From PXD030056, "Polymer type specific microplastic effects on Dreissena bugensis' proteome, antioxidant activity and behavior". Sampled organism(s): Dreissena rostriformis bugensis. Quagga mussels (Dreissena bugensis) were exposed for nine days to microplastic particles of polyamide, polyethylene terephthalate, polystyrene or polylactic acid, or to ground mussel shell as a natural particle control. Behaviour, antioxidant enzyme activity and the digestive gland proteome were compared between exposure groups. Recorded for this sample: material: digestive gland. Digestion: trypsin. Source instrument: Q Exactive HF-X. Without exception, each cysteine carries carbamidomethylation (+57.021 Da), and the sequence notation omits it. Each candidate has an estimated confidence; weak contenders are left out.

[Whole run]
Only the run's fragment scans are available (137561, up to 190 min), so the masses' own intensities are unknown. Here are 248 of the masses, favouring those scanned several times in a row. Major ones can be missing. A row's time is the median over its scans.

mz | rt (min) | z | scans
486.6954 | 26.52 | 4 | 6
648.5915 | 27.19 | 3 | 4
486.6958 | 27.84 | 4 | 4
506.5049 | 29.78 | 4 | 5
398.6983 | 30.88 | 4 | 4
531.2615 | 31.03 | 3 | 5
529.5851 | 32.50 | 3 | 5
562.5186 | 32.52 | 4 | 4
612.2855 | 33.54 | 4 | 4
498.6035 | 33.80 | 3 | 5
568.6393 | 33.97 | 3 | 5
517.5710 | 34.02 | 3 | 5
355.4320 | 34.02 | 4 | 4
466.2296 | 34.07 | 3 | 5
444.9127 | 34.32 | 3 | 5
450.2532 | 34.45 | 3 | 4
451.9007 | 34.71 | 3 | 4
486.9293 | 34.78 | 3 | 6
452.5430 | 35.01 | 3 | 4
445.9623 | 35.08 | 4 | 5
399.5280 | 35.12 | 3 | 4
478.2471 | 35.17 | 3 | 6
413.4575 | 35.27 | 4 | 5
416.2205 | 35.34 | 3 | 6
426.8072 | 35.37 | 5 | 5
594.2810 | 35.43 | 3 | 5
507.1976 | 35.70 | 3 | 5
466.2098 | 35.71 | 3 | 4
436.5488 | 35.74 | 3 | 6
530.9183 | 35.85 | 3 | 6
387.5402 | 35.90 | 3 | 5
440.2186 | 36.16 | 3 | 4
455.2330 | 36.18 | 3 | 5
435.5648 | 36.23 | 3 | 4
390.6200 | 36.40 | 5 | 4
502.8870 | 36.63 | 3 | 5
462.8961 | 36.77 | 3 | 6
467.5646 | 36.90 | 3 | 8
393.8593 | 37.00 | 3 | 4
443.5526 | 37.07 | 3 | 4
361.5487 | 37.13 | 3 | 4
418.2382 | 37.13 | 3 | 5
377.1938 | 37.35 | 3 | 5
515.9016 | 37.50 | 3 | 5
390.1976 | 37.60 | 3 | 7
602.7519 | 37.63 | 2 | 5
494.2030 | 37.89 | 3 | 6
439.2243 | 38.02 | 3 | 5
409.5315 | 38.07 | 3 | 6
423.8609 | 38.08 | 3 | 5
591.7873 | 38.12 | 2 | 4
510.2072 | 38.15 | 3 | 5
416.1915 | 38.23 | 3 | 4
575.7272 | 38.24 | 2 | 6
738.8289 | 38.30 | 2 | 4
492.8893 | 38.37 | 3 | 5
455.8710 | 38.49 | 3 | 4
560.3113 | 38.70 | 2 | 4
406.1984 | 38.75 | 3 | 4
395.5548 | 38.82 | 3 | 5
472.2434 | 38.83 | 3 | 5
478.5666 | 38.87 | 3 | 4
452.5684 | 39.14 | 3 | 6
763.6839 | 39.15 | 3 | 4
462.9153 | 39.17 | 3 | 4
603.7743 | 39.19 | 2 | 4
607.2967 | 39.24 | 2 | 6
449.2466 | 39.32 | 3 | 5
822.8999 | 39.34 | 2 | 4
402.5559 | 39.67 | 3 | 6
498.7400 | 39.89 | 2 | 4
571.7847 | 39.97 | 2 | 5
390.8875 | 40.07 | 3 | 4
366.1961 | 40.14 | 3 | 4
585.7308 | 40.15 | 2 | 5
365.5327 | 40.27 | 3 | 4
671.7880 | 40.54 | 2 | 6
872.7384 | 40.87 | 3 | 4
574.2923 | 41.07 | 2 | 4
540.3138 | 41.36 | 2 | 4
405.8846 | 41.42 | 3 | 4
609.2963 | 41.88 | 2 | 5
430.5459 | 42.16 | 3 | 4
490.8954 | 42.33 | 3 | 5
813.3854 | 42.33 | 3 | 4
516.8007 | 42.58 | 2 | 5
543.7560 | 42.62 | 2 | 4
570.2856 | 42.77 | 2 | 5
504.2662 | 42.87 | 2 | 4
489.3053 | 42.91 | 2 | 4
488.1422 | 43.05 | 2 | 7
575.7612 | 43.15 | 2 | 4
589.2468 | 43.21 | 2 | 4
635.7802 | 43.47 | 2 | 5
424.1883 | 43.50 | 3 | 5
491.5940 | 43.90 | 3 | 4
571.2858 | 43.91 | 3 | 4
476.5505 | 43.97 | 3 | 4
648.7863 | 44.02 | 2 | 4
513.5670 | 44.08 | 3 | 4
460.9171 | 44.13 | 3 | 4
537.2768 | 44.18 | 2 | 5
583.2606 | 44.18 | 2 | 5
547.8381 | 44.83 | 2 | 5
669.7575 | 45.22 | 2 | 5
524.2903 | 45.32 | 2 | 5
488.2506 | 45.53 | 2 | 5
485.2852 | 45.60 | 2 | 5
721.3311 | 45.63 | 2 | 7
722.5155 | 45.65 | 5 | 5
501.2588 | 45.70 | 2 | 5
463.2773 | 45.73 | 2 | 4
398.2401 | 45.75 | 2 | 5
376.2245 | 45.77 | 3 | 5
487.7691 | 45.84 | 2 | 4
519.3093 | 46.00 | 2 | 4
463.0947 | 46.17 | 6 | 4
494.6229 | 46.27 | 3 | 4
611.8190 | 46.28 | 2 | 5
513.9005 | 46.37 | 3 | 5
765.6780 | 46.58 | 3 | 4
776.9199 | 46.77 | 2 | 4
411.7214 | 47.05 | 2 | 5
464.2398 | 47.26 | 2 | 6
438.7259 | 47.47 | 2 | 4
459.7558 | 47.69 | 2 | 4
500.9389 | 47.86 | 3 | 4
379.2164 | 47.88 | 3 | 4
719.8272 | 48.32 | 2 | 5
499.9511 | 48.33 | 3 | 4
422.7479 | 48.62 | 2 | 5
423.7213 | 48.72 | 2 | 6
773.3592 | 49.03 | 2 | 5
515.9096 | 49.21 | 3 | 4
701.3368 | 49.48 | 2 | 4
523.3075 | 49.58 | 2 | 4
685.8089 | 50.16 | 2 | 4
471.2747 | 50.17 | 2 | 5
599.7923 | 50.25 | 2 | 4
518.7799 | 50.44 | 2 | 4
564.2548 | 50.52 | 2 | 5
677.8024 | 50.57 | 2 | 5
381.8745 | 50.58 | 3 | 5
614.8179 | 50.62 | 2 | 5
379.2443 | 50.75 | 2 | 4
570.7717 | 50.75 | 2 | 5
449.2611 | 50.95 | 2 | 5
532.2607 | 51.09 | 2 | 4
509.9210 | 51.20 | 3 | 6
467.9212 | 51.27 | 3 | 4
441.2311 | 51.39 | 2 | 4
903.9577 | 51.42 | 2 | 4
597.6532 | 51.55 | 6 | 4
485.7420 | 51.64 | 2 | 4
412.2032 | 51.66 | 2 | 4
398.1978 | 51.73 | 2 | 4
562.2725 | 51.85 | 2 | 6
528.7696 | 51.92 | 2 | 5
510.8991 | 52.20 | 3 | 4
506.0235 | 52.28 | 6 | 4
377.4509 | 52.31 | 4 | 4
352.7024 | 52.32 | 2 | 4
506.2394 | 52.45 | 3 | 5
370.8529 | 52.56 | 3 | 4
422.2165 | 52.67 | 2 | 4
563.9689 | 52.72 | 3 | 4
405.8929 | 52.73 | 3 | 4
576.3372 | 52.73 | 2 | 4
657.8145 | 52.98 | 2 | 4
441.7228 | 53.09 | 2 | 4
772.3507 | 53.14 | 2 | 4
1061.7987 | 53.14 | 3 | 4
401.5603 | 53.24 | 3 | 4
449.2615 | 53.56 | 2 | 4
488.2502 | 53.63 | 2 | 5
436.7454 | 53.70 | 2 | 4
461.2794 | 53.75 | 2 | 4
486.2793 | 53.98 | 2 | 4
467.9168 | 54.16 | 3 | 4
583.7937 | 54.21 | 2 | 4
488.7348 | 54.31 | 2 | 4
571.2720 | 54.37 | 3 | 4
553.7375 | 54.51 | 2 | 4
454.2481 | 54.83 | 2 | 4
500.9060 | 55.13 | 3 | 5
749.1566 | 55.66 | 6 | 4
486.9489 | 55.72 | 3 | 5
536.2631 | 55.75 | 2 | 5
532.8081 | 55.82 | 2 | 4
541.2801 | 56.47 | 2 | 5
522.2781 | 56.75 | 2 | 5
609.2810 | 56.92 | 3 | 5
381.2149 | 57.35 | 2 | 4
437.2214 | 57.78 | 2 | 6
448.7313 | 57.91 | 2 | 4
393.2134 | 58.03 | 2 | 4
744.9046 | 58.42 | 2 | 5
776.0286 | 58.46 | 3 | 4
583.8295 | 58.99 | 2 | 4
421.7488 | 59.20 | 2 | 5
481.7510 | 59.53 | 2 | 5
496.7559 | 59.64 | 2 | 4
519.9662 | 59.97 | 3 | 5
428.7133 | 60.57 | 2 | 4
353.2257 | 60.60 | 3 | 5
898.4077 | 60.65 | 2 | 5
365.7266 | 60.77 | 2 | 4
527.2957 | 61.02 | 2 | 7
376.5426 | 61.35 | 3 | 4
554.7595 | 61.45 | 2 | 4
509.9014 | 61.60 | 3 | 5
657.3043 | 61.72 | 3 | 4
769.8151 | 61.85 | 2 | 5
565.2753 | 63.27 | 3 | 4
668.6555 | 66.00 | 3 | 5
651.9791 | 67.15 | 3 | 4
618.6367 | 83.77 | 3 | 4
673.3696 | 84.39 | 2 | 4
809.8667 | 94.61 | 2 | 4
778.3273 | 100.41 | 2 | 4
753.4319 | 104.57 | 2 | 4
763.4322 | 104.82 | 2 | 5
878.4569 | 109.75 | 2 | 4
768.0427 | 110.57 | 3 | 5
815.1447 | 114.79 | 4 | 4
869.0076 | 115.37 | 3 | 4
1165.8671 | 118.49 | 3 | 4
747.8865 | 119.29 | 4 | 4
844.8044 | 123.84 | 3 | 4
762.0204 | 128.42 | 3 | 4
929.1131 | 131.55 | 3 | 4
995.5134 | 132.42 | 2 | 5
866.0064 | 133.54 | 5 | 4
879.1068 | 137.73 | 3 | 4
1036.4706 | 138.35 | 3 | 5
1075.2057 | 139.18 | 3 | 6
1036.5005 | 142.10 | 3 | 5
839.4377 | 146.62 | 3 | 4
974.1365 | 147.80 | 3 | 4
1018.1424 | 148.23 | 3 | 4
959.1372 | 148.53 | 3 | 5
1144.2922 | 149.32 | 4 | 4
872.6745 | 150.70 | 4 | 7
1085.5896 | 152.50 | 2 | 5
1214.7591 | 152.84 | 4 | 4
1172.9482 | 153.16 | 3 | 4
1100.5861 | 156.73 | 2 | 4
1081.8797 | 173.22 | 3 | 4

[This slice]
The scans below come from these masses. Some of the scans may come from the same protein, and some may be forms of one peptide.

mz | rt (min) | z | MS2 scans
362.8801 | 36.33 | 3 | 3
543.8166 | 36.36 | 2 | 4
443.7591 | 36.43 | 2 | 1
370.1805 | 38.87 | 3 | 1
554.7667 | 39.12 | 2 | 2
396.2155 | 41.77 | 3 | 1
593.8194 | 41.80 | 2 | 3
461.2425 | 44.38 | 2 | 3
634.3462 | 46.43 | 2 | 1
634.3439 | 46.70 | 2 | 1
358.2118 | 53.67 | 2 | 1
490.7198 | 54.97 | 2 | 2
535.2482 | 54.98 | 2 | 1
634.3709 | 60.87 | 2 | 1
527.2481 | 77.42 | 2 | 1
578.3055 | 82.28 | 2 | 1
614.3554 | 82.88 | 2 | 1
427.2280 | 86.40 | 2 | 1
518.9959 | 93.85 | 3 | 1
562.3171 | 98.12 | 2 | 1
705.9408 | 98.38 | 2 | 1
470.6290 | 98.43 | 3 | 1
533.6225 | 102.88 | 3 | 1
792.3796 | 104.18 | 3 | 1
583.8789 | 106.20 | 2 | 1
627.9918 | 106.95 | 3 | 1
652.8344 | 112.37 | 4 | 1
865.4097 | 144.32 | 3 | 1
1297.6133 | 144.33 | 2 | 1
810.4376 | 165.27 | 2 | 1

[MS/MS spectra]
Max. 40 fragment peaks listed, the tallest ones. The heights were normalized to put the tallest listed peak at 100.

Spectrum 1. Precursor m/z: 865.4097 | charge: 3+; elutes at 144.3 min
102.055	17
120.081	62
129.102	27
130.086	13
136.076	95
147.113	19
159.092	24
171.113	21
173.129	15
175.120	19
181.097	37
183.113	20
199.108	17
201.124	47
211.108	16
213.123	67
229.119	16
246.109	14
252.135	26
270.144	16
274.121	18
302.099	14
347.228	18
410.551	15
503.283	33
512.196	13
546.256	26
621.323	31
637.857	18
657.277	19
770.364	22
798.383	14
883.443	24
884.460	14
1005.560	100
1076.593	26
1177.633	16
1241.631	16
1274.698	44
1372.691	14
Proposed peptide: EVEDGYEFSYTPTAPGDYLISIK [highly likely]
Source protein: Uncharacterized protein (DPMN_118122, A0A9D4JN80, Dreissena polymorpha)
Fragment ions: y9 (1005.560); imm(Y) (136.076); imm(F) (120.081); a2 (201.124); y12 (1274.698); internal-TP-H2O (181.097); y9++ (503.283); y1-H2O (129.102); internal-PGDYL (546.256); y10 (1076.593); internal-PTA-H2O (252.135); internal-TP-CO (171.113); y1 (147.113); y3 (347.228); y12++ (637.857); internal-TP (199.108); a1 (102.055); y11 (1177.633); internal-PTA (270.144); b2 (229.119); b2-H2O (211.108); internal-EDG (302.099); y1-NH3 (130.086); b5-H2O (512.196)

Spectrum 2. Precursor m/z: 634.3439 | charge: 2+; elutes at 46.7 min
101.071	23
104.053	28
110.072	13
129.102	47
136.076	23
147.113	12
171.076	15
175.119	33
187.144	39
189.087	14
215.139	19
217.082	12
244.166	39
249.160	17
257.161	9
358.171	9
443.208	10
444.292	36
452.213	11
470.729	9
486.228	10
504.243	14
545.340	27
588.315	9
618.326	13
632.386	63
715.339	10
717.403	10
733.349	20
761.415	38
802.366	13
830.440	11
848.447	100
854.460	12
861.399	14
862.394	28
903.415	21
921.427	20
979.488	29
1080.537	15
Proposed peptide: TIAQHVAMATPK [almost certain]
Source protein: SIS domain-containing protein (DPMN_082898, A0A9D4BHW7, Dreissena polymorpha)
Fragment ions: y1-H2O (129.102); y2 (244.166); a2 (187.144); imm(M) (104.053); imm(Q) (101.071); b2 (215.139); imm(H) (110.072); y6 (618.326); y8 (854.460); y1 (147.113); y7 (717.403)

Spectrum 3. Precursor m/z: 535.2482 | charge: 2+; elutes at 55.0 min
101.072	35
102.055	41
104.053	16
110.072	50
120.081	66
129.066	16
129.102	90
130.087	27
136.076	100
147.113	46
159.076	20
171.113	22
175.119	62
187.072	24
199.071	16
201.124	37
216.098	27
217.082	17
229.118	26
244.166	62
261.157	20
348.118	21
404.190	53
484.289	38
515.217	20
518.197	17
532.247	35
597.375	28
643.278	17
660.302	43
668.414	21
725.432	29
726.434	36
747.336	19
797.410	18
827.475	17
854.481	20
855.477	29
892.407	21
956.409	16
Proposed peptide: IDM[Oxidation]DSTFPK [almost certain]
Source protein: Acyl-CoA dehydrogenase/oxidase N-terminal domain-containing protein (DPMN_033973, A0A9D4M6R8, Dreissena polymorpha)
Fragment ions: y1-H2O (129.102); imm(F) (120.081); y2 (244.166); y1 (147.113); a2 (201.124); y1-NH3 (130.087); b2 (229.118); y8-CH4SO (892.407); imm(M) (104.053); y8 (956.409)

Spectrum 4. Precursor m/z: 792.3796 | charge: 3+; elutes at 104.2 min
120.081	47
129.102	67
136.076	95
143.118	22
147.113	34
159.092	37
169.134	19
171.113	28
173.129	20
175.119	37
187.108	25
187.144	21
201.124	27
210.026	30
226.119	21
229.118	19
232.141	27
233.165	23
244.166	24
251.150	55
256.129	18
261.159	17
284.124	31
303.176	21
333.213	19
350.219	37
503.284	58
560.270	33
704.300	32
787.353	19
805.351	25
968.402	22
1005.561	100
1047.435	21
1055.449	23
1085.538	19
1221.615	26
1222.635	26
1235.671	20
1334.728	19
Proposed peptide: KDGSCGVTYSVSEPGEYLISVK [highly likely]
Source protein: Uncharacterized protein (DPMN_118122, A0A9D4JN80, Dreissena polymorpha)
Fragment ions: y9 (1005.561); imm(Y) (136.076); y1-H2O (129.102); y9++ (503.284); y1 (147.113); internal-PGEYL (560.270); b7 (704.300); b3-NH3 (284.124); b8 (805.351); b10 (1055.449); b2-H2O (226.119); y3 (333.213)

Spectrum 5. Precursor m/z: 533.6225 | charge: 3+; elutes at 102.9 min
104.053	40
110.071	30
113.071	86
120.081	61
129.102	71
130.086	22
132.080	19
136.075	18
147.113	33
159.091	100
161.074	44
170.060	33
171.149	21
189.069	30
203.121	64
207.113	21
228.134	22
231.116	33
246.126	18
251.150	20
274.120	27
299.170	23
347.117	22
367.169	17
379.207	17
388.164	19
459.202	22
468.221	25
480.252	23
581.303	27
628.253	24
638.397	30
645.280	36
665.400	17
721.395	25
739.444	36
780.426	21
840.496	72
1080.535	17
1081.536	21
Proposed peptide: WCLNAITTGAHILK isolated at M+1 [highly likely]
Source protein: SIS domain-containing protein (DPMN_082898, A0A9D4BHW7, Dreissena polymorpha)
Fragment ions: imm(W) (159.091); y8 (840.496); y1-H2O (129.102); y7 (739.444); b5 (645.280); y1 (147.113); y6 (638.397); imm(H) (110.071); b5-NH3 (628.253); internal-LNA (299.170); internal-CLNA (459.202); b2 (347.117); y1-NH3 (130.086); internal-CLN (388.164); internal-TGAH (367.169); internal-GAHI (379.207)

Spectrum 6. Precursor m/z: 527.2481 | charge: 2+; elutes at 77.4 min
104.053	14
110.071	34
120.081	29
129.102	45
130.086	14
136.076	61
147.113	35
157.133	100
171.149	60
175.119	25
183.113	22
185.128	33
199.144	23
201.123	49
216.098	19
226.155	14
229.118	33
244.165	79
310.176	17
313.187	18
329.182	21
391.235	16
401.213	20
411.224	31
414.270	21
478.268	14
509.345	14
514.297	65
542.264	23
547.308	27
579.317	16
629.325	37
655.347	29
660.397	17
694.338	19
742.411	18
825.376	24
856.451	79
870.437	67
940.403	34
Against scan 3, this peptide measures about 16.00 Da lighter. Shared peaks include scan 3's b2, y1 and y2. Shifted by that mass: that scan's y8 to 940.403.
Proposed peptide: IDMDSTFPK [almost certain]
Source protein: Acyl-CoA dehydrogenase/oxidase N-terminal domain-containing protein (DPMN_033973, A0A9D4M6R8, Dreissena polymorpha)
Fragment ions: y2 (244.165); a2 (201.123); y1-H2O (129.102); y1 (147.113); y8 (940.403); b2 (229.118); imm(F) (120.081); y7 (825.376); y6 (694.338); y3 (391.235); y5 (579.317); imm(M) (104.053); y2-H2O (226.155); y1-NH3 (130.086)

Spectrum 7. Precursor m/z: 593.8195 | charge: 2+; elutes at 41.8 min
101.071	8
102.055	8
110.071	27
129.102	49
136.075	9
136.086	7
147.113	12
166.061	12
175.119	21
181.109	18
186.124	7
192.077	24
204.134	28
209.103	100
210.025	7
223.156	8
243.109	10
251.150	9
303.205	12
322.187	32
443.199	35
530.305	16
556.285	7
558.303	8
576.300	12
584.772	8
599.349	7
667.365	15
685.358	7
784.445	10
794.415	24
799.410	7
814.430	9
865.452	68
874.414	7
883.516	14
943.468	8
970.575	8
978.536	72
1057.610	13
Proposed peptide: AHLASQYIQR [almost certain]
Source protein: RRM domain-containing protein (DPMN_183031, A0A9D4I554, Dreissena polymorpha)
Fragment ions: b2 (209.103); y8 (978.536); y7 (865.452); b3 (322.187); imm(H) (110.071); y6 (794.415); y1 (175.119); a2 (181.109); internal-HL (251.150); imm(Y) (136.075); y9++ (558.303); internal-HL-CO (223.156); imm(Q) (101.071)

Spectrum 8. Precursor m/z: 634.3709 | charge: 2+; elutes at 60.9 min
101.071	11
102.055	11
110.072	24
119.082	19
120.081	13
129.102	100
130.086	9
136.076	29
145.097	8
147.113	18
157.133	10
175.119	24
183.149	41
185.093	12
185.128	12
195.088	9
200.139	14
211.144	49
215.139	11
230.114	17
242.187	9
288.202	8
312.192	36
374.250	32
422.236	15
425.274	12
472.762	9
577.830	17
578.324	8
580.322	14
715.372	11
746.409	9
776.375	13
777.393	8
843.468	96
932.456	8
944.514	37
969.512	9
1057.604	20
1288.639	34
Proposed peptide: IPITPSIGDARK [almost certain]
Source protein: Uncharacterized protein (DPMN_118122, A0A9D4JN80, Dreissena polymorpha)
Fragment ions: y1-H2O (129.102); y8 (843.468); b2 (211.144); a2 (183.149); y9 (944.514); internal-PIT (312.192); y3 (374.250); y10 (1057.604); y1 (147.113); y11++ (577.830); y8++ (422.236); internal-PS (185.093); b4 (425.274); internal-IT (215.139); y9++ (472.762); y1-NH3 (130.086); y7 (746.409)

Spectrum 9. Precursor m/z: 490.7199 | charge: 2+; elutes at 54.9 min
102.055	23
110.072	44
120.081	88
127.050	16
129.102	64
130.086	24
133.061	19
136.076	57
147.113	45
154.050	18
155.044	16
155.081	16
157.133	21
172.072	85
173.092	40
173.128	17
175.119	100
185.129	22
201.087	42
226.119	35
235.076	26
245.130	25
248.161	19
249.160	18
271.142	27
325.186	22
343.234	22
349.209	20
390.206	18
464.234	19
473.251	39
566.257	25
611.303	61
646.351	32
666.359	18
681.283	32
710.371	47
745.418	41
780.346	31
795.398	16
Proposed peptide: AEVDFEDR [almost certain]
Source protein: Uncharacterized protein (DPMN_118122, A0A9D4JN80, Dreissena polymorpha)
Fragment ions: y1 (175.119); imm(F) (120.081); b2 (201.087); a2 (173.092); y5 (681.283); y6 (780.346); y4 (566.257); imm(E) (102.055)
Likely co-fragmented peptide: GNVVFDTTK (2+, m/z 490.76): y1 (147.113); b2 (172.072); y2 (248.161); b3 (271.142); y3 (349.209); y4 (464.234); y5 (611.303); y6 (710.371)

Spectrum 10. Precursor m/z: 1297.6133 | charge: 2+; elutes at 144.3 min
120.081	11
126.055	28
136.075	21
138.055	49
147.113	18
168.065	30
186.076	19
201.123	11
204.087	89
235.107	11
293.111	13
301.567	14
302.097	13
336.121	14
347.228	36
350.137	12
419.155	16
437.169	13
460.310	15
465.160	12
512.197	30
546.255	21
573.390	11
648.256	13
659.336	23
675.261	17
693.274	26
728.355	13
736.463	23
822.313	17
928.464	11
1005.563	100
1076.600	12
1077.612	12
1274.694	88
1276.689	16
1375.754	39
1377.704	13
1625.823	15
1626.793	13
Same neutral mass as scan 1, in a different charge state and at about the same time. Shared peaks include scan 1's y1, y3, y9, y10 and y12.
Proposed peptide: EVEDGYEFSYTPTAPGDYLISIK [almost certain]
Source protein: Uncharacterized protein (DPMN_118122, A0A9D4JN80, Dreissena polymorpha)
Fragment ions: y9 (1005.563); y12 (1274.694); y13 (1375.754); y3 (347.228); b5-H2O (512.197); b6 (693.274); internal-PGDYLI (659.336); y6 (736.463); internal-PGDYL (546.255); imm(Y) (136.075); y1 (147.113); b6-H2O (675.261); b7 (822.313); y4 (460.310); y15 (1625.823); internal-DGY (336.121); internal-EDG (302.097); internal-YE (293.111); internal-GYE (350.137); y10 13C (1077.612); y10 (1076.600); internal-EDGY (465.160); a2 (201.123); internal-FS (235.107); y5 (573.390); imm(F) (120.081)

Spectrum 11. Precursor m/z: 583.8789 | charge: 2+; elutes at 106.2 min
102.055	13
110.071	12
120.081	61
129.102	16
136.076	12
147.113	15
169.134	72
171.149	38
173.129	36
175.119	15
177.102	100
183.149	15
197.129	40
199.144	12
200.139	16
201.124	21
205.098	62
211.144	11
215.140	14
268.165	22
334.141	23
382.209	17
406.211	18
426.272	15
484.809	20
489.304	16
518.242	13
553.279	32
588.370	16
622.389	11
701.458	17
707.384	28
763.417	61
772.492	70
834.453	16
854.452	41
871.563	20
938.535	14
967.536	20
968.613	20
Proposed peptide: VVPVALVAAVTK [almost certain]
Source protein: SIS domain-containing protein (DPMN_082898, A0A9D4BHW7, Dreissena polymorpha)
Fragment ions: y8 (772.492); a2 (171.149); internal-PVA (268.165); y10++ (484.809); y10 (968.613); y9 (871.563); y7 (701.458); y5 (489.304); y6 (588.370); y1-H2O (129.102); y1 (147.113); b2 (199.144)

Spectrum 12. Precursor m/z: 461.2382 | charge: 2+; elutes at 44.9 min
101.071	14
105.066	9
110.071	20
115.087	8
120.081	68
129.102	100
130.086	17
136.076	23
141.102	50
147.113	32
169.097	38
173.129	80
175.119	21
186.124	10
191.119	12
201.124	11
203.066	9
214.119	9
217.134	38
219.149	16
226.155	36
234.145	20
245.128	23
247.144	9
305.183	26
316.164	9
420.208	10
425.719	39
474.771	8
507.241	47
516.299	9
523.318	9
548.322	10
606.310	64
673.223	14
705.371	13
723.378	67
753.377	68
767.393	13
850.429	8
Proposed peptide: APFVSDASK [almost certain]
Source protein: Uncharacterized protein (DPMN_118122, A0A9D4JN80, Dreissena polymorpha)
Fragment ions: y1-H2O (129.102); imm(F) (120.081); y7 (753.377); y6 (606.310); a2 (141.102); y5 (507.241); y8++ (425.719); b2 (169.097); internal-PF-CO (217.134); y1 (147.113); y3 (305.183); internal-PF (245.128); y2 (234.145); y1-NH3 (130.086); internal-FV-CO (219.149); y4 (420.208); internal-FV (247.144); internal-SD (203.066); b3 (316.164); y8 (850.429)

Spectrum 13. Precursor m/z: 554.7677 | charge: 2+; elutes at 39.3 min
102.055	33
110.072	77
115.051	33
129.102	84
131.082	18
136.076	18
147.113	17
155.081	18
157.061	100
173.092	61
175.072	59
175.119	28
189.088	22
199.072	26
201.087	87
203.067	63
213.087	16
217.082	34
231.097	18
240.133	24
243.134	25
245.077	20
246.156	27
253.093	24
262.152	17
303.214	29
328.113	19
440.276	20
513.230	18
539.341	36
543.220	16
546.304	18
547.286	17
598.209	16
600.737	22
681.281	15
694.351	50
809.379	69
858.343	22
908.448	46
Compared with scan 9, this peptide measures about 128.10 Da heavier. Recurring here: that scan's b2. Shifted by that mass: that scan's y1 to 303.214 (y2 here), y4 to 694.351 (y5 here), y5 to 809.379 (y6 here), y6 to 908.448 (y7 here).
Proposed peptide: AEVDFEDRK [almost certain]
Source protein: Uncharacterized protein (DPMN_118122, A0A9D4JN80, Dreissena polymorpha)
Fragment ions: b2 (201.087); y1-H2O (129.102); y6 (809.379); a2 (173.092); y5 (694.351); y7 (908.448); imm(E) (102.055); y2 (303.214); y1 (147.113); y4 (547.286)

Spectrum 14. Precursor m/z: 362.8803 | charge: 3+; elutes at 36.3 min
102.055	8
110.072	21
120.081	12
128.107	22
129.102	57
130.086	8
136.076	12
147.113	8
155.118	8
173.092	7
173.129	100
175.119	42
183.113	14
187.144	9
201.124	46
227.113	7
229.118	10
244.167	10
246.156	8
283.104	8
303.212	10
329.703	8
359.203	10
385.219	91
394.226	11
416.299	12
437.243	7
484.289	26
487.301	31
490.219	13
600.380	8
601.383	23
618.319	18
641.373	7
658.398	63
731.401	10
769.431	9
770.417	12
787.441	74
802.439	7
Proposed peptide: VTVEGNALKR [almost certain]
Source protein: Uncharacterized protein (DPMN_118122, A0A9D4JN80, Dreissena polymorpha)
Fragment ions: a2 (173.129); y7-H2O++ (385.219); y7 (787.441); y6 (658.398); b2 (201.124); y1 (175.119); y5 (601.383); b2-H2O (183.113); y3 (416.299); y7-NH3 (770.417); y7++ (394.226); internal-VE (229.118); y2 (303.212); y7-H2O (769.431); imm(E) (102.055); y6++ (329.703); y6-NH3 (641.373)

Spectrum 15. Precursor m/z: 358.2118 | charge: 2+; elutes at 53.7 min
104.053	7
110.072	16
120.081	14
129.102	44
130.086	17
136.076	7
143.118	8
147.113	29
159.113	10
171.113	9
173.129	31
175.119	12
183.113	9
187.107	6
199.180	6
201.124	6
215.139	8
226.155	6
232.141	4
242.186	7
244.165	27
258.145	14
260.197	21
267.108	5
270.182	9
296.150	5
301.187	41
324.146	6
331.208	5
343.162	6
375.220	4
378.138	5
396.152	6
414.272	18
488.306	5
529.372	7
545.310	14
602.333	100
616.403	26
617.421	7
Proposed peptide: IGMIGPK [almost certain]
Source protein: Uncharacterized protein (DPMN_118122, A0A9D4JN80, Dreissena polymorpha)
Fragment ions: y6 (602.333); y1-H2O (129.102); y3 (301.187); y1 (147.113); y2 (244.165); y4 (414.272); y1-NH3 (130.086); y5 (545.310); b2 (171.113); a2 (143.118); imm(M) (104.053); y2-H2O (226.155)

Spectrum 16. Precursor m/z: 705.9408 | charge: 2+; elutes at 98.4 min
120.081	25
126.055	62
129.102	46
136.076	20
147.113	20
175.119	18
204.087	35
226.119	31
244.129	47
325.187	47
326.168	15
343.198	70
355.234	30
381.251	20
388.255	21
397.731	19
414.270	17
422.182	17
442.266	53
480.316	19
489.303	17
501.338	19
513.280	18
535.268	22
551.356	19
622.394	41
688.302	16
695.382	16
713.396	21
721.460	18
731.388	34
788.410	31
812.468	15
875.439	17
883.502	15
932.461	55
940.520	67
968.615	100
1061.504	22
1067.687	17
Proposed peptide: DKVVPVALVAAVTK isolated at M+1 [highly likely]
Source protein: SIS domain-containing protein (DPMN_082898, A0A9D4BHW7, Dreissena polymorpha)
Fragment ions: y10 (968.615); b3 (343.198); b4 (442.266); b3-H2O (325.187); b2 (244.129); y1-H2O (129.102); b2-H2O (226.119); internal-ALVA (355.234); y1 (147.113); internal-PVAL (381.251); internal-PVALVA (551.356); internal-PVALV (480.316); y11 (1067.687); a4 (414.270); y5 (489.303); b3-NH3 (326.168)

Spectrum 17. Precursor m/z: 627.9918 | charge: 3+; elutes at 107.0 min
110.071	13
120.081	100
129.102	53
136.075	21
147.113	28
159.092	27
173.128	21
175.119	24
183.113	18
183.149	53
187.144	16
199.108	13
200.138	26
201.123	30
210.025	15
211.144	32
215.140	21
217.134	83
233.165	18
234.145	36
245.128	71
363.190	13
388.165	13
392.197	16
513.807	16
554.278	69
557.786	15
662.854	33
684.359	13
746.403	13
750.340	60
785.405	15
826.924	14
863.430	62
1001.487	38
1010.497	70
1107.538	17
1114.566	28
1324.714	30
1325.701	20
Proposed peptide: ISNGWPILSETHQMLR [highly likely]
Source protein: Acyl-CoA dehydrogenase/oxidase N-terminal domain-containing protein (DPMN_033973, A0A9D4M6R8, Dreissena polymorpha)
Fragment ions: y8 (1001.487); y11++ (662.854); b2 (201.123); y9 (1114.566); imm(W) (159.092); y1 (175.119); a2 (173.128); b2-H2O (183.113); y9++ (557.786); y6 (785.405); imm(H) (110.071); y5 (684.359)

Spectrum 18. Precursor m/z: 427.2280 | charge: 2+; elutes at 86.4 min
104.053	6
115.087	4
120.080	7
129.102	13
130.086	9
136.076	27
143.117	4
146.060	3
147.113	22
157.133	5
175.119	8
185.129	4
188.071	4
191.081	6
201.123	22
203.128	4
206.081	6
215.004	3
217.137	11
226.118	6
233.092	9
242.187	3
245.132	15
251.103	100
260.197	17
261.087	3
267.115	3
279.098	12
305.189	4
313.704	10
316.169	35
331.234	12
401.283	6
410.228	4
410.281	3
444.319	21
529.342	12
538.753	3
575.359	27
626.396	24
Proposed peptide: DYMLAIK [almost certain]
Source protein: Uncharacterized protein (DPMN_118122, A0A9D4JN80, Dreissena polymorpha)
Fragment ions: a2 (251.103); internal-MLA (316.169); y5 (575.359); imm(Y) (136.076); y1 (147.113); y4 (444.319); y2 (260.197); internal-ML (245.132); y1-H2O (129.102); y3 (331.234); b2 (279.098); internal-ML-CO (217.137); y1-NH3 (130.086); imm(M) (104.053); internal-LA-CO (157.133); internal-LA (185.129); b2-H2O (261.087); y2-H2O (242.187)

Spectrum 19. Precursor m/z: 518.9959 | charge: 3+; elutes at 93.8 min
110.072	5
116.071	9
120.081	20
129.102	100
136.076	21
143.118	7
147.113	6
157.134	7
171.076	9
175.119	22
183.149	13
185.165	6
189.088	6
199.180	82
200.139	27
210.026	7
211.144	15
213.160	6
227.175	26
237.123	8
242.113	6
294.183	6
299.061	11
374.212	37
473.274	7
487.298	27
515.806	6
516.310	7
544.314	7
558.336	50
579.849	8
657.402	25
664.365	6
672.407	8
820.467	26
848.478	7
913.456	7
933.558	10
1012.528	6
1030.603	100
Proposed peptide: IIVAKPLYVALAQR [almost certain]
Source protein: RRM domain-containing protein (DPMN_183031, A0A9D4I554, Dreissena polymorpha)
Fragment ions: y9 (1030.603); a2 (199.180); y5 (558.336); y3 (374.212); internal-AK (200.139); y4 (487.298); b2 (227.175); y7 (820.467); y6 (657.402); y1 (175.119); imm(Y) (136.076); internal-PL (211.144); internal-PL-CO (183.149); y8 (933.558); y10++ (579.849); internal-PLYV (473.274); y9++ 13C (516.310); internal-PLYVA (544.314); internal-IV (213.160); internal-IV-CO (185.165); y9++ (515.806)

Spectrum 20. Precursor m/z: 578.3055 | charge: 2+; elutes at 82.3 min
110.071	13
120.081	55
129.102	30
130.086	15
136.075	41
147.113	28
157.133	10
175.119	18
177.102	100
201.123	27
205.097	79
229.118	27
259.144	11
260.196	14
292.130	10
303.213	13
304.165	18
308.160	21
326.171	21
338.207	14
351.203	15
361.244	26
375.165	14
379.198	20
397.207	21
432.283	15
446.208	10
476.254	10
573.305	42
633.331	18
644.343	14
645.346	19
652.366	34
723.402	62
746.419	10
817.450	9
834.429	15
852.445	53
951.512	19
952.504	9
Proposed peptide: GFVEAGYATLK [almost certain]
Source protein: SIS domain-containing protein (DPMN_082898, A0A9D4BHW7, Dreissena polymorpha)
Fragment ions: a2 (177.102); b2 (205.097); y7 (723.402); imm(F) (120.081); y8 (852.445); imm(Y) (136.075); y6 (652.366); y1-H2O (129.102); y1 (147.113); internal-VE (229.118); internal-VE-CO (201.123); y3 (361.244); y9 (951.512); b3 (304.165); y4 (432.283); y8-H2O (834.429); y1-NH3 (130.086); y2 (260.196); internal-AGY (292.130)

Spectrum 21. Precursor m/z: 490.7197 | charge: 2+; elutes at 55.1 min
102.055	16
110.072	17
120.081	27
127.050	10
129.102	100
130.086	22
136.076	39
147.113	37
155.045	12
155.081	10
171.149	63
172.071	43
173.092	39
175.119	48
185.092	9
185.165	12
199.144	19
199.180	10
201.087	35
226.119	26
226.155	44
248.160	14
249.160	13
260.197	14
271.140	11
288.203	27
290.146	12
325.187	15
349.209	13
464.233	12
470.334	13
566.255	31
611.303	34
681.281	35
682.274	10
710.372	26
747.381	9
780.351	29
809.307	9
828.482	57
The same precursor as scan 9 and at about the same time. Shared peaks include that scan's b2, y1, y4, y5 and y6.
Proposed peptide: AEVDFEDR [almost certain]
Source protein: Uncharacterized protein (DPMN_118122, A0A9D4JN80, Dreissena polymorpha)
Fragment ions: y1 (175.119); a2 (173.092); b2 (201.087); y5 (681.281); y4 (566.255); y6 (780.351); imm(F) (120.081); imm(E) (102.055); y2 (290.146)
Likely co-fragmented peptide: GNVVFDTTK (2+, m/z 490.76): y1 (147.113); b2 (172.071); y2 (248.160); b3 (271.140); y3 (349.209); y4 (464.233); y5 (611.303); y6 (710.372)

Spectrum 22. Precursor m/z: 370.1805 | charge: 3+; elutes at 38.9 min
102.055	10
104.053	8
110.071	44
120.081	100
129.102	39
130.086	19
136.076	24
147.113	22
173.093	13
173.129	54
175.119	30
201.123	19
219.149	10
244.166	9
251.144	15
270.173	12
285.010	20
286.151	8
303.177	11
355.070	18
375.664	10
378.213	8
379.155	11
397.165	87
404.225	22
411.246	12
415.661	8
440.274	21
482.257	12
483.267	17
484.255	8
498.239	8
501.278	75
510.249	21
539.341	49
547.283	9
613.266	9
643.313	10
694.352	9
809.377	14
Same neutral mass as scan 13, at another charge and at about the same time. Shared peaks include that scan's y1, y4, y5 and y6.
Proposed peptide: AEVDFEDRK [almost certain]
Source protein: Uncharacterized protein (DPMN_118122, A0A9D4JN80, Dreissena polymorpha)
Fragment ions: imm(F) (120.081); b4-H2O (397.165); y1-H2O (129.102); y1 (147.113); y8-H2O++ (510.249); y1-NH3 (130.086); y6 (809.377); a2 (173.093); imm(E) (102.055); y4 (547.283); y5 (694.352)

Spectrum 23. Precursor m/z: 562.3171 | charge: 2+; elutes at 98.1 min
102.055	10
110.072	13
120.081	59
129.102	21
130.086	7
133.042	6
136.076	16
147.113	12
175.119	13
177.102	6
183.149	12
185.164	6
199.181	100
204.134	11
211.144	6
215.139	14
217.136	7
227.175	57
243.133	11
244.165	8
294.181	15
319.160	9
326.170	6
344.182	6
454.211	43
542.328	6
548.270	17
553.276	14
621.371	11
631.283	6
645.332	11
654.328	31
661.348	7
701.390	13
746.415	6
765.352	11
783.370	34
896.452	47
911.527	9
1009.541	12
Proposed peptide: ILIETVCFK isolated at M+1 [almost certain]
Source protein: SIS domain-containing protein (DPMN_082898, A0A9D4BHW7, Dreissena polymorpha)
Fragment ions: a2 (199.181); imm(F) (120.081); b2 (227.175); y7 (896.452); y3 (454.211); y6 (783.370); y5 (654.328); y1-H2O (129.102); y2 (294.181); internal-IE-CO (215.139); y4 (553.276); y1 (147.113); y8 (1009.541); internal-IE (243.133); imm(E) (102.055); y1-NH3 (130.086); internal-IET (344.182); internal-IET-H2O (326.170); imm(C(cam)) (133.042)

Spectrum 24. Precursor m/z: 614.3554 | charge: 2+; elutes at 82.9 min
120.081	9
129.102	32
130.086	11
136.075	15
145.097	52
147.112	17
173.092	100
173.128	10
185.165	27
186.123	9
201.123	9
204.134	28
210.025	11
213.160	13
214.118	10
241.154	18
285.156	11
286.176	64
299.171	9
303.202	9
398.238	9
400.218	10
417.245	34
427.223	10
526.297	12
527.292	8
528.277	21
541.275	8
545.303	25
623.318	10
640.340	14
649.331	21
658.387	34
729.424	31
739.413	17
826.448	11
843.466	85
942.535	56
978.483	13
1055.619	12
Proposed peptide: TAIVNALQNVGK [almost certain]
Source protein: SIS domain-containing protein (DPMN_082898, A0A9D4BHW7, Dreissena polymorpha)
Fragment ions: b2 (173.092); y8 (843.466); b3 (286.176); y9 (942.535); a2 (145.097); y6 (658.387); y4 (417.245); y1-H2O (129.102); y7 (729.424); y2 (204.134); internal-IV-CO (185.165); y5 (545.303); y5-NH3 (528.277); y1 (147.112); internal-IV (213.160); y10 (1055.619); internal-VNA (285.156); y1-NH3 (130.086); y8-NH3 (826.448); y4-NH3 (400.218); internal-VN (214.118); y2-H2O (186.123); y3 (303.202); internal-AIVN (398.238); internal-NAL (299.171)

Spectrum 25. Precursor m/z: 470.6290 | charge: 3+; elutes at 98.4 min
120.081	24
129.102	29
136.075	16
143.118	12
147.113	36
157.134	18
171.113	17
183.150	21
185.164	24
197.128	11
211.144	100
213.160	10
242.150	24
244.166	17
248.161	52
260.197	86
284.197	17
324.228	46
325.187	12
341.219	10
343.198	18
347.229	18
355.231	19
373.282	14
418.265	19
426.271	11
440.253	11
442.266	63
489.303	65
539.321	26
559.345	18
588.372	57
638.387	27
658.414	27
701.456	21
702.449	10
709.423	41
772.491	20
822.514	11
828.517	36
Compared with scan 11, this peptide measures about 243.12 Da heavier. The peaks in common include scan 11's y1, y5, y6, y7 and y8. Shifted by that mass: scan 11's b2 to 442.266 (b4 here).
Proposed peptide: DKVVPVALVAAVTK [almost certain]
Source protein: SIS domain-containing protein (DPMN_082898, A0A9D4BHW7, Dreissena polymorpha)
Fragment ions: y5 (489.303); b4 (442.266); y6 (588.372); y2 (248.161); b7 (709.423); y1 (147.113); y1-H2O (129.102); b6 (638.387); b5 (539.321); internal-VAA (242.150); internal-LV-CO (185.164); y7 (701.456); y8 (772.491); y4 (418.265); b3 (343.198); y3 (347.229); internal-VAL (284.197); internal-VA (171.113); b3-H2O (325.187); internal-VA-CO (143.118); internal-VP (197.128); b8 (822.514); internal-LV (213.160); internal-VAAV (341.219)

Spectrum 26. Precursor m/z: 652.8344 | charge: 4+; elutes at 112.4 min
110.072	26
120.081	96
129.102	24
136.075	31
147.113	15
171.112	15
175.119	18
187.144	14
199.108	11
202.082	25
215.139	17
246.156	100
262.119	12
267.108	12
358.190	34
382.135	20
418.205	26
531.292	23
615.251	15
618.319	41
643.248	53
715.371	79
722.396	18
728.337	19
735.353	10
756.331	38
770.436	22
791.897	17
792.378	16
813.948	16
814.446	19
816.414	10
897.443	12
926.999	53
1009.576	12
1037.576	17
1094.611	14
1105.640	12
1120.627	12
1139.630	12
Proposed peptide: FNDEHIPESPFRIPITPSIGDAR [almost certain]
Source protein: Uncharacterized protein (DPMN_118122, A0A9D4JN80, Dreissena polymorpha)
Fragment ions: y2 (246.156); imm(F) (120.081); y7 (715.371); y17++ (926.999); b5 (643.248); y6 (618.319); b6 (756.331); y7++ (358.190); imm(H) (110.072); y4 (418.205); y5 (531.292); y14++ (770.436); internal-DEH (382.135); a6 (728.337); y15++ 13C (814.446); y1 (175.119); internal-IT (215.139); b13++ (791.897); y15++ (813.948); internal-IG (171.112); a5 (615.251); internal-IT-CO (187.144); b2 (262.119); y11 (1139.630); internal-EH (267.108); internal-TP (199.108); y8 (816.414); b12++ (735.353)

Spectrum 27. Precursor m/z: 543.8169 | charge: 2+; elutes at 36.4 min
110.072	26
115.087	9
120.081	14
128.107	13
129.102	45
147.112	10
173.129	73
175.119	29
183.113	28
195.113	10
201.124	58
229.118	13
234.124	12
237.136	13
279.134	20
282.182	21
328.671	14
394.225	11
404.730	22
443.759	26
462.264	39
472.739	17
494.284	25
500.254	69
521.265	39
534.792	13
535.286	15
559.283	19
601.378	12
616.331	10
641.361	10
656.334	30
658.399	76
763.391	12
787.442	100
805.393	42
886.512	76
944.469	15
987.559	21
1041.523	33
The same neutral mass as scan 14, in a different charge state and at about the same time. Recurring here: scan 14's b2, y1, y5, y6, y7 and y7++.
Proposed peptide: VTVEGNALKR [almost certain]
Source protein: Uncharacterized protein (DPMN_118122, A0A9D4JN80, Dreissena polymorpha)
Fragment ions: y7 (787.442); y8 (886.512); y6 (658.399); a2 (173.129); b2 (201.124); y1 (175.119); b2-H2O (183.113); y8++ (443.759); y9++ (494.284); y9 (987.559); b3-H2O (282.182); internal-VE (229.118); y5 (601.378); y7++ (394.225)

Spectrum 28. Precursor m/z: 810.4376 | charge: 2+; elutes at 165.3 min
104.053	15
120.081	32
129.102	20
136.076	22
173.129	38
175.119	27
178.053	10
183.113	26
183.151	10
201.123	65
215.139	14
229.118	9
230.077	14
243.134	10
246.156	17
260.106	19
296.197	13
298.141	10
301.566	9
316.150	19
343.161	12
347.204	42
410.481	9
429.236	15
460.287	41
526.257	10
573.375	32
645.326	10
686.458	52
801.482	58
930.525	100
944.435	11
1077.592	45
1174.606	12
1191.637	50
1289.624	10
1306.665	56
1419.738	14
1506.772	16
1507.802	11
Proposed peptide: ISLDNFEDLLLTAR [almost certain]
Source protein: SIS domain-containing protein (DPMN_082898, A0A9D4BHW7, Dreissena polymorpha)
Fragment ions: y8 (930.525); b2 (201.123); y7 (801.482); y11 (1306.665); y6 (686.458); y10 (1191.637); y9 (1077.592); y3 (347.204); y4 (460.287); a2 (173.129); imm(F) (120.081); y5 (573.375); y1 (175.119); b2-H2O (183.113); internal-SLD (316.150); y2 (246.156); y13 (1506.772); b4 (429.236); y12 (1419.738); internal-DN (230.077); internal-LT (215.139); b3-H2O (296.197); internal-LDN (343.161); y10-NH3 (1174.606); b5-NH3 (526.257); internal-SLD-H2O (298.141); y11-NH3++ (645.326); internal-LD (229.118)

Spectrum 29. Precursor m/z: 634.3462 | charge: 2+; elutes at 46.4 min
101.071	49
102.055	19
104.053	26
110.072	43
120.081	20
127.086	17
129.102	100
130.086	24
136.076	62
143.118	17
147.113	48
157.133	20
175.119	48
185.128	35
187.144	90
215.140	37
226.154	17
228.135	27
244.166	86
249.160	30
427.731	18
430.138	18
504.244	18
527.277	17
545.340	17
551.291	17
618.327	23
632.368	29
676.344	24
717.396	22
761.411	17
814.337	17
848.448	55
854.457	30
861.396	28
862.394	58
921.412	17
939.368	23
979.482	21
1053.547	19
Same precursor as scan 2 and at about the same time. The peaks in common include scan 2's b2, y1, y2, y6, y7 and y8.
Proposed peptide: TIAQHVAMATPK [almost certain]
Source protein: SIS domain-containing protein (DPMN_082898, A0A9D4BHW7, Dreissena polymorpha)
Fragment ions: y1-H2O (129.102); a2 (187.144); y2 (244.166); imm(Q) (101.071); y1 (147.113); imm(H) (110.072); b2 (215.140); y8 (854.457); imm(M) (104.053); y1-NH3 (130.086); y6 (618.327); y7 (717.396); y10 (1053.547); y8++ (427.731); b10-NH3++ (504.244); y2-H2O (226.154); b5 (551.291); y10++ (527.277)

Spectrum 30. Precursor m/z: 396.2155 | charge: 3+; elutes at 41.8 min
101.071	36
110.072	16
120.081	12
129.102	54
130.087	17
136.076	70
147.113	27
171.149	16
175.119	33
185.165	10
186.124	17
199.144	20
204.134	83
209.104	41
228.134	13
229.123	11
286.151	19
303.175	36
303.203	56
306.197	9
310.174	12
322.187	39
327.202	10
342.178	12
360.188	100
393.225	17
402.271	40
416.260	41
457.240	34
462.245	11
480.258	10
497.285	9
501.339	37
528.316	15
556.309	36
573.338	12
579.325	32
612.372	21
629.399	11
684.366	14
The same neutral mass as scan 7, in a different charge state and at about the same time. Recurring here: scan 7's b2, b3 and y1.
Proposed peptide: AHLASQYIQR [almost certain]
Source protein: RRM domain-containing protein (DPMN_183031, A0A9D4I554, Dreissena polymorpha)
Fragment ions: imm(Y) (136.076); y3 (416.260); b2 (209.104); b3 (322.187); imm(Q) (101.071); y2 (303.175); y1 (175.119); y4 (579.325); y2-NH3 (286.151); b4 (393.225); imm(H) (110.072); b5-H2O (462.245); b5 (480.258)

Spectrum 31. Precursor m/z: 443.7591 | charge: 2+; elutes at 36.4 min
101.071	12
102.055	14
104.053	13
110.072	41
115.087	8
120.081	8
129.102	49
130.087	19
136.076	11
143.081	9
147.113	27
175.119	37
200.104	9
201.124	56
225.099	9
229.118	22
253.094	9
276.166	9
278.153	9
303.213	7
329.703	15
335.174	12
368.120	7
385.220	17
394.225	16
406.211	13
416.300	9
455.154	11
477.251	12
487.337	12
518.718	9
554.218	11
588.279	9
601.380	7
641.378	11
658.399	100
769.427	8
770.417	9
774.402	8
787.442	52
Compared with scan 14, the neutral mass is about 200.12 Da lighter. The peaks in common include that scan's y1, y2, y3, y5, y6, y6++, y7 and y7++.
Proposed peptide: VEGNALKR [almost certain]
Source protein: Uncharacterized protein (DPMN_118122, A0A9D4JN80, Dreissena polymorpha)
Fragment ions: y6 (658.399); a2 (201.124); y7 (787.442); y1 (175.119); b2 (229.118); y7-H2O++ (385.220); y7++ (394.225); y6++ (329.703); imm(E) (102.055); y4 (487.337); y6-NH3 (641.378); y3 (416.300); y7-NH3 (770.417); y7-H2O (769.427); y5 (601.380); y2 (303.213)

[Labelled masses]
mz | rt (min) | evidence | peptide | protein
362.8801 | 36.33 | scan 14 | VTVEGNALKR | Uncharacterized protein (A0A9D4JN80)
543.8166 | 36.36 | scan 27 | VTVEGNALKR | Uncharacterized protein (A0A9D4JN80)
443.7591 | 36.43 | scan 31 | VEGNALKR | Uncharacterized protein (A0A9D4JN80)
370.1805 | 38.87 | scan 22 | AEVDFEDRK | Uncharacterized protein (A0A9D4JN80)
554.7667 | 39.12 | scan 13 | AEVDFEDRK | Uncharacterized protein (A0A9D4JN80)
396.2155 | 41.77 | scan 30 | AHLASQYIQR | RRM domain-containing protein (A0A9D4I554)
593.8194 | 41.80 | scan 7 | AHLASQYIQR | RRM domain-containing protein (A0A9D4I554)
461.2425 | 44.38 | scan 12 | APFVSDASK | Uncharacterized protein (A0A9D4JN80)
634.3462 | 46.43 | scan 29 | TIAQHVAMATPK | SIS domain-containing protein (A0A9D4BHW7)
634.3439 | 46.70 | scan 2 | TIAQHVAMATPK | SIS domain-containing protein (A0A9D4BHW7)
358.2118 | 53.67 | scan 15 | IGMIGPK | Uncharacterized protein (A0A9D4JN80)
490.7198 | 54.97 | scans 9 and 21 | AEVDFEDR | Uncharacterized protein (A0A9D4JN80)
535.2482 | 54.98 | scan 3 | IDM[Oxidation]DSTFPK | Acyl-CoA dehydrogenase/oxidase N-terminal domain-containing protein (A0A9D4M6R8)
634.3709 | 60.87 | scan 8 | IPITPSIGDARK | Uncharacterized protein (A0A9D4JN80)
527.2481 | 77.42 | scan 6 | IDMDSTFPK | Acyl-CoA dehydrogenase/oxidase N-terminal domain-containing protein (A0A9D4M6R8)
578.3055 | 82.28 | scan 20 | GFVEAGYATLK | SIS domain-containing protein (A0A9D4BHW7)
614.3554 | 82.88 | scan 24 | TAIVNALQNVGK | SIS domain-containing protein (A0A9D4BHW7)
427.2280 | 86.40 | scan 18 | DYMLAIK | Uncharacterized protein (A0A9D4JN80)
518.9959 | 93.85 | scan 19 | IIVAKPLYVALAQR | RRM domain-containing protein (A0A9D4I554)
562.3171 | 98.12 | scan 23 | ILIETVCFK isolated at M+1 | SIS domain-containing protein (A0A9D4BHW7)
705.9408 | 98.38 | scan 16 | DKVVPVALVAAVTK isolated at M+1 | SIS domain-containing protein (A0A9D4BHW7)
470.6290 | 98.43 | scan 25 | DKVVPVALVAAVTK | SIS domain-containing protein (A0A9D4BHW7)
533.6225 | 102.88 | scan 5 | WCLNAITTGAHILK isolated at M+1 | SIS domain-containing protein (A0A9D4BHW7)
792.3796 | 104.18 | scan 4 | KDGSCGVTYSVSEPGEYLISVK | Uncharacterized protein (A0A9D4JN80)
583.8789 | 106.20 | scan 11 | VVPVALVAAVTK | SIS domain-containing protein (A0A9D4BHW7)
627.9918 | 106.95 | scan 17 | ISNGWPILSETHQMLR | Acyl-CoA dehydrogenase/oxidase N-terminal domain-containing protein (A0A9D4M6R8)
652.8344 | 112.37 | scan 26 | FNDEHIPESPFRIPITPSIGDAR | Uncharacterized protein (A0A9D4JN80)
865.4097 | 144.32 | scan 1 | EVEDGYEFSYTPTAPGDYLISIK | Uncharacterized protein (A0A9D4JN80)
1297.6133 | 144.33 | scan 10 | EVEDGYEFSYTPTAPGDYLISIK | Uncharacterized protein (A0A9D4JN80)
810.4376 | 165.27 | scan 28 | ISLDNFEDLLLTAR | SIS domain-containing protein (A0A9D4BHW7)

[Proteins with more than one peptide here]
- Scans 1, 4, 8, 9, 10, 12, 13, 14, 15, 18, 21, 22, 26, 27 and 31: 11 peptides of Uncharacterized protein (DPMN_118122, A0A9D4JN80, Dreissena polymorpha). These scans cover residues 3476-3529, 3672-3694, 3742-3760, 3783-3789 and 3816-3822 of its 3838 residues.
- Scans 2, 5, 11, 16, 20, 23, 24, 25, 28 and 29: 8 peptides of SIS domain-containing protein (DPMN_082898, A0A9D4BHW7, Dreissena polymorpha). These scans cover residues 243-251, 335-345, 360-373, 449-462, 521-546 and 564-575 of its 575 residues.
- Scans 3, 6 and 17: 2 peptides of Acyl-CoA dehydrogenase/oxidase N-terminal domain-containing protein (DPMN_033973, A0A9D4M6R8, Dreissena polymorpha). These scans cover residues 31-46 and 64-72 of its 80 residues.
- Scans 7, 19 and 30: 2 peptides of RRM domain-containing protein (DPMN_183031, A0A9D4I554, Dreissena polymorpha). These scans cover residues 50-63 and 69-78 of its 139 residues.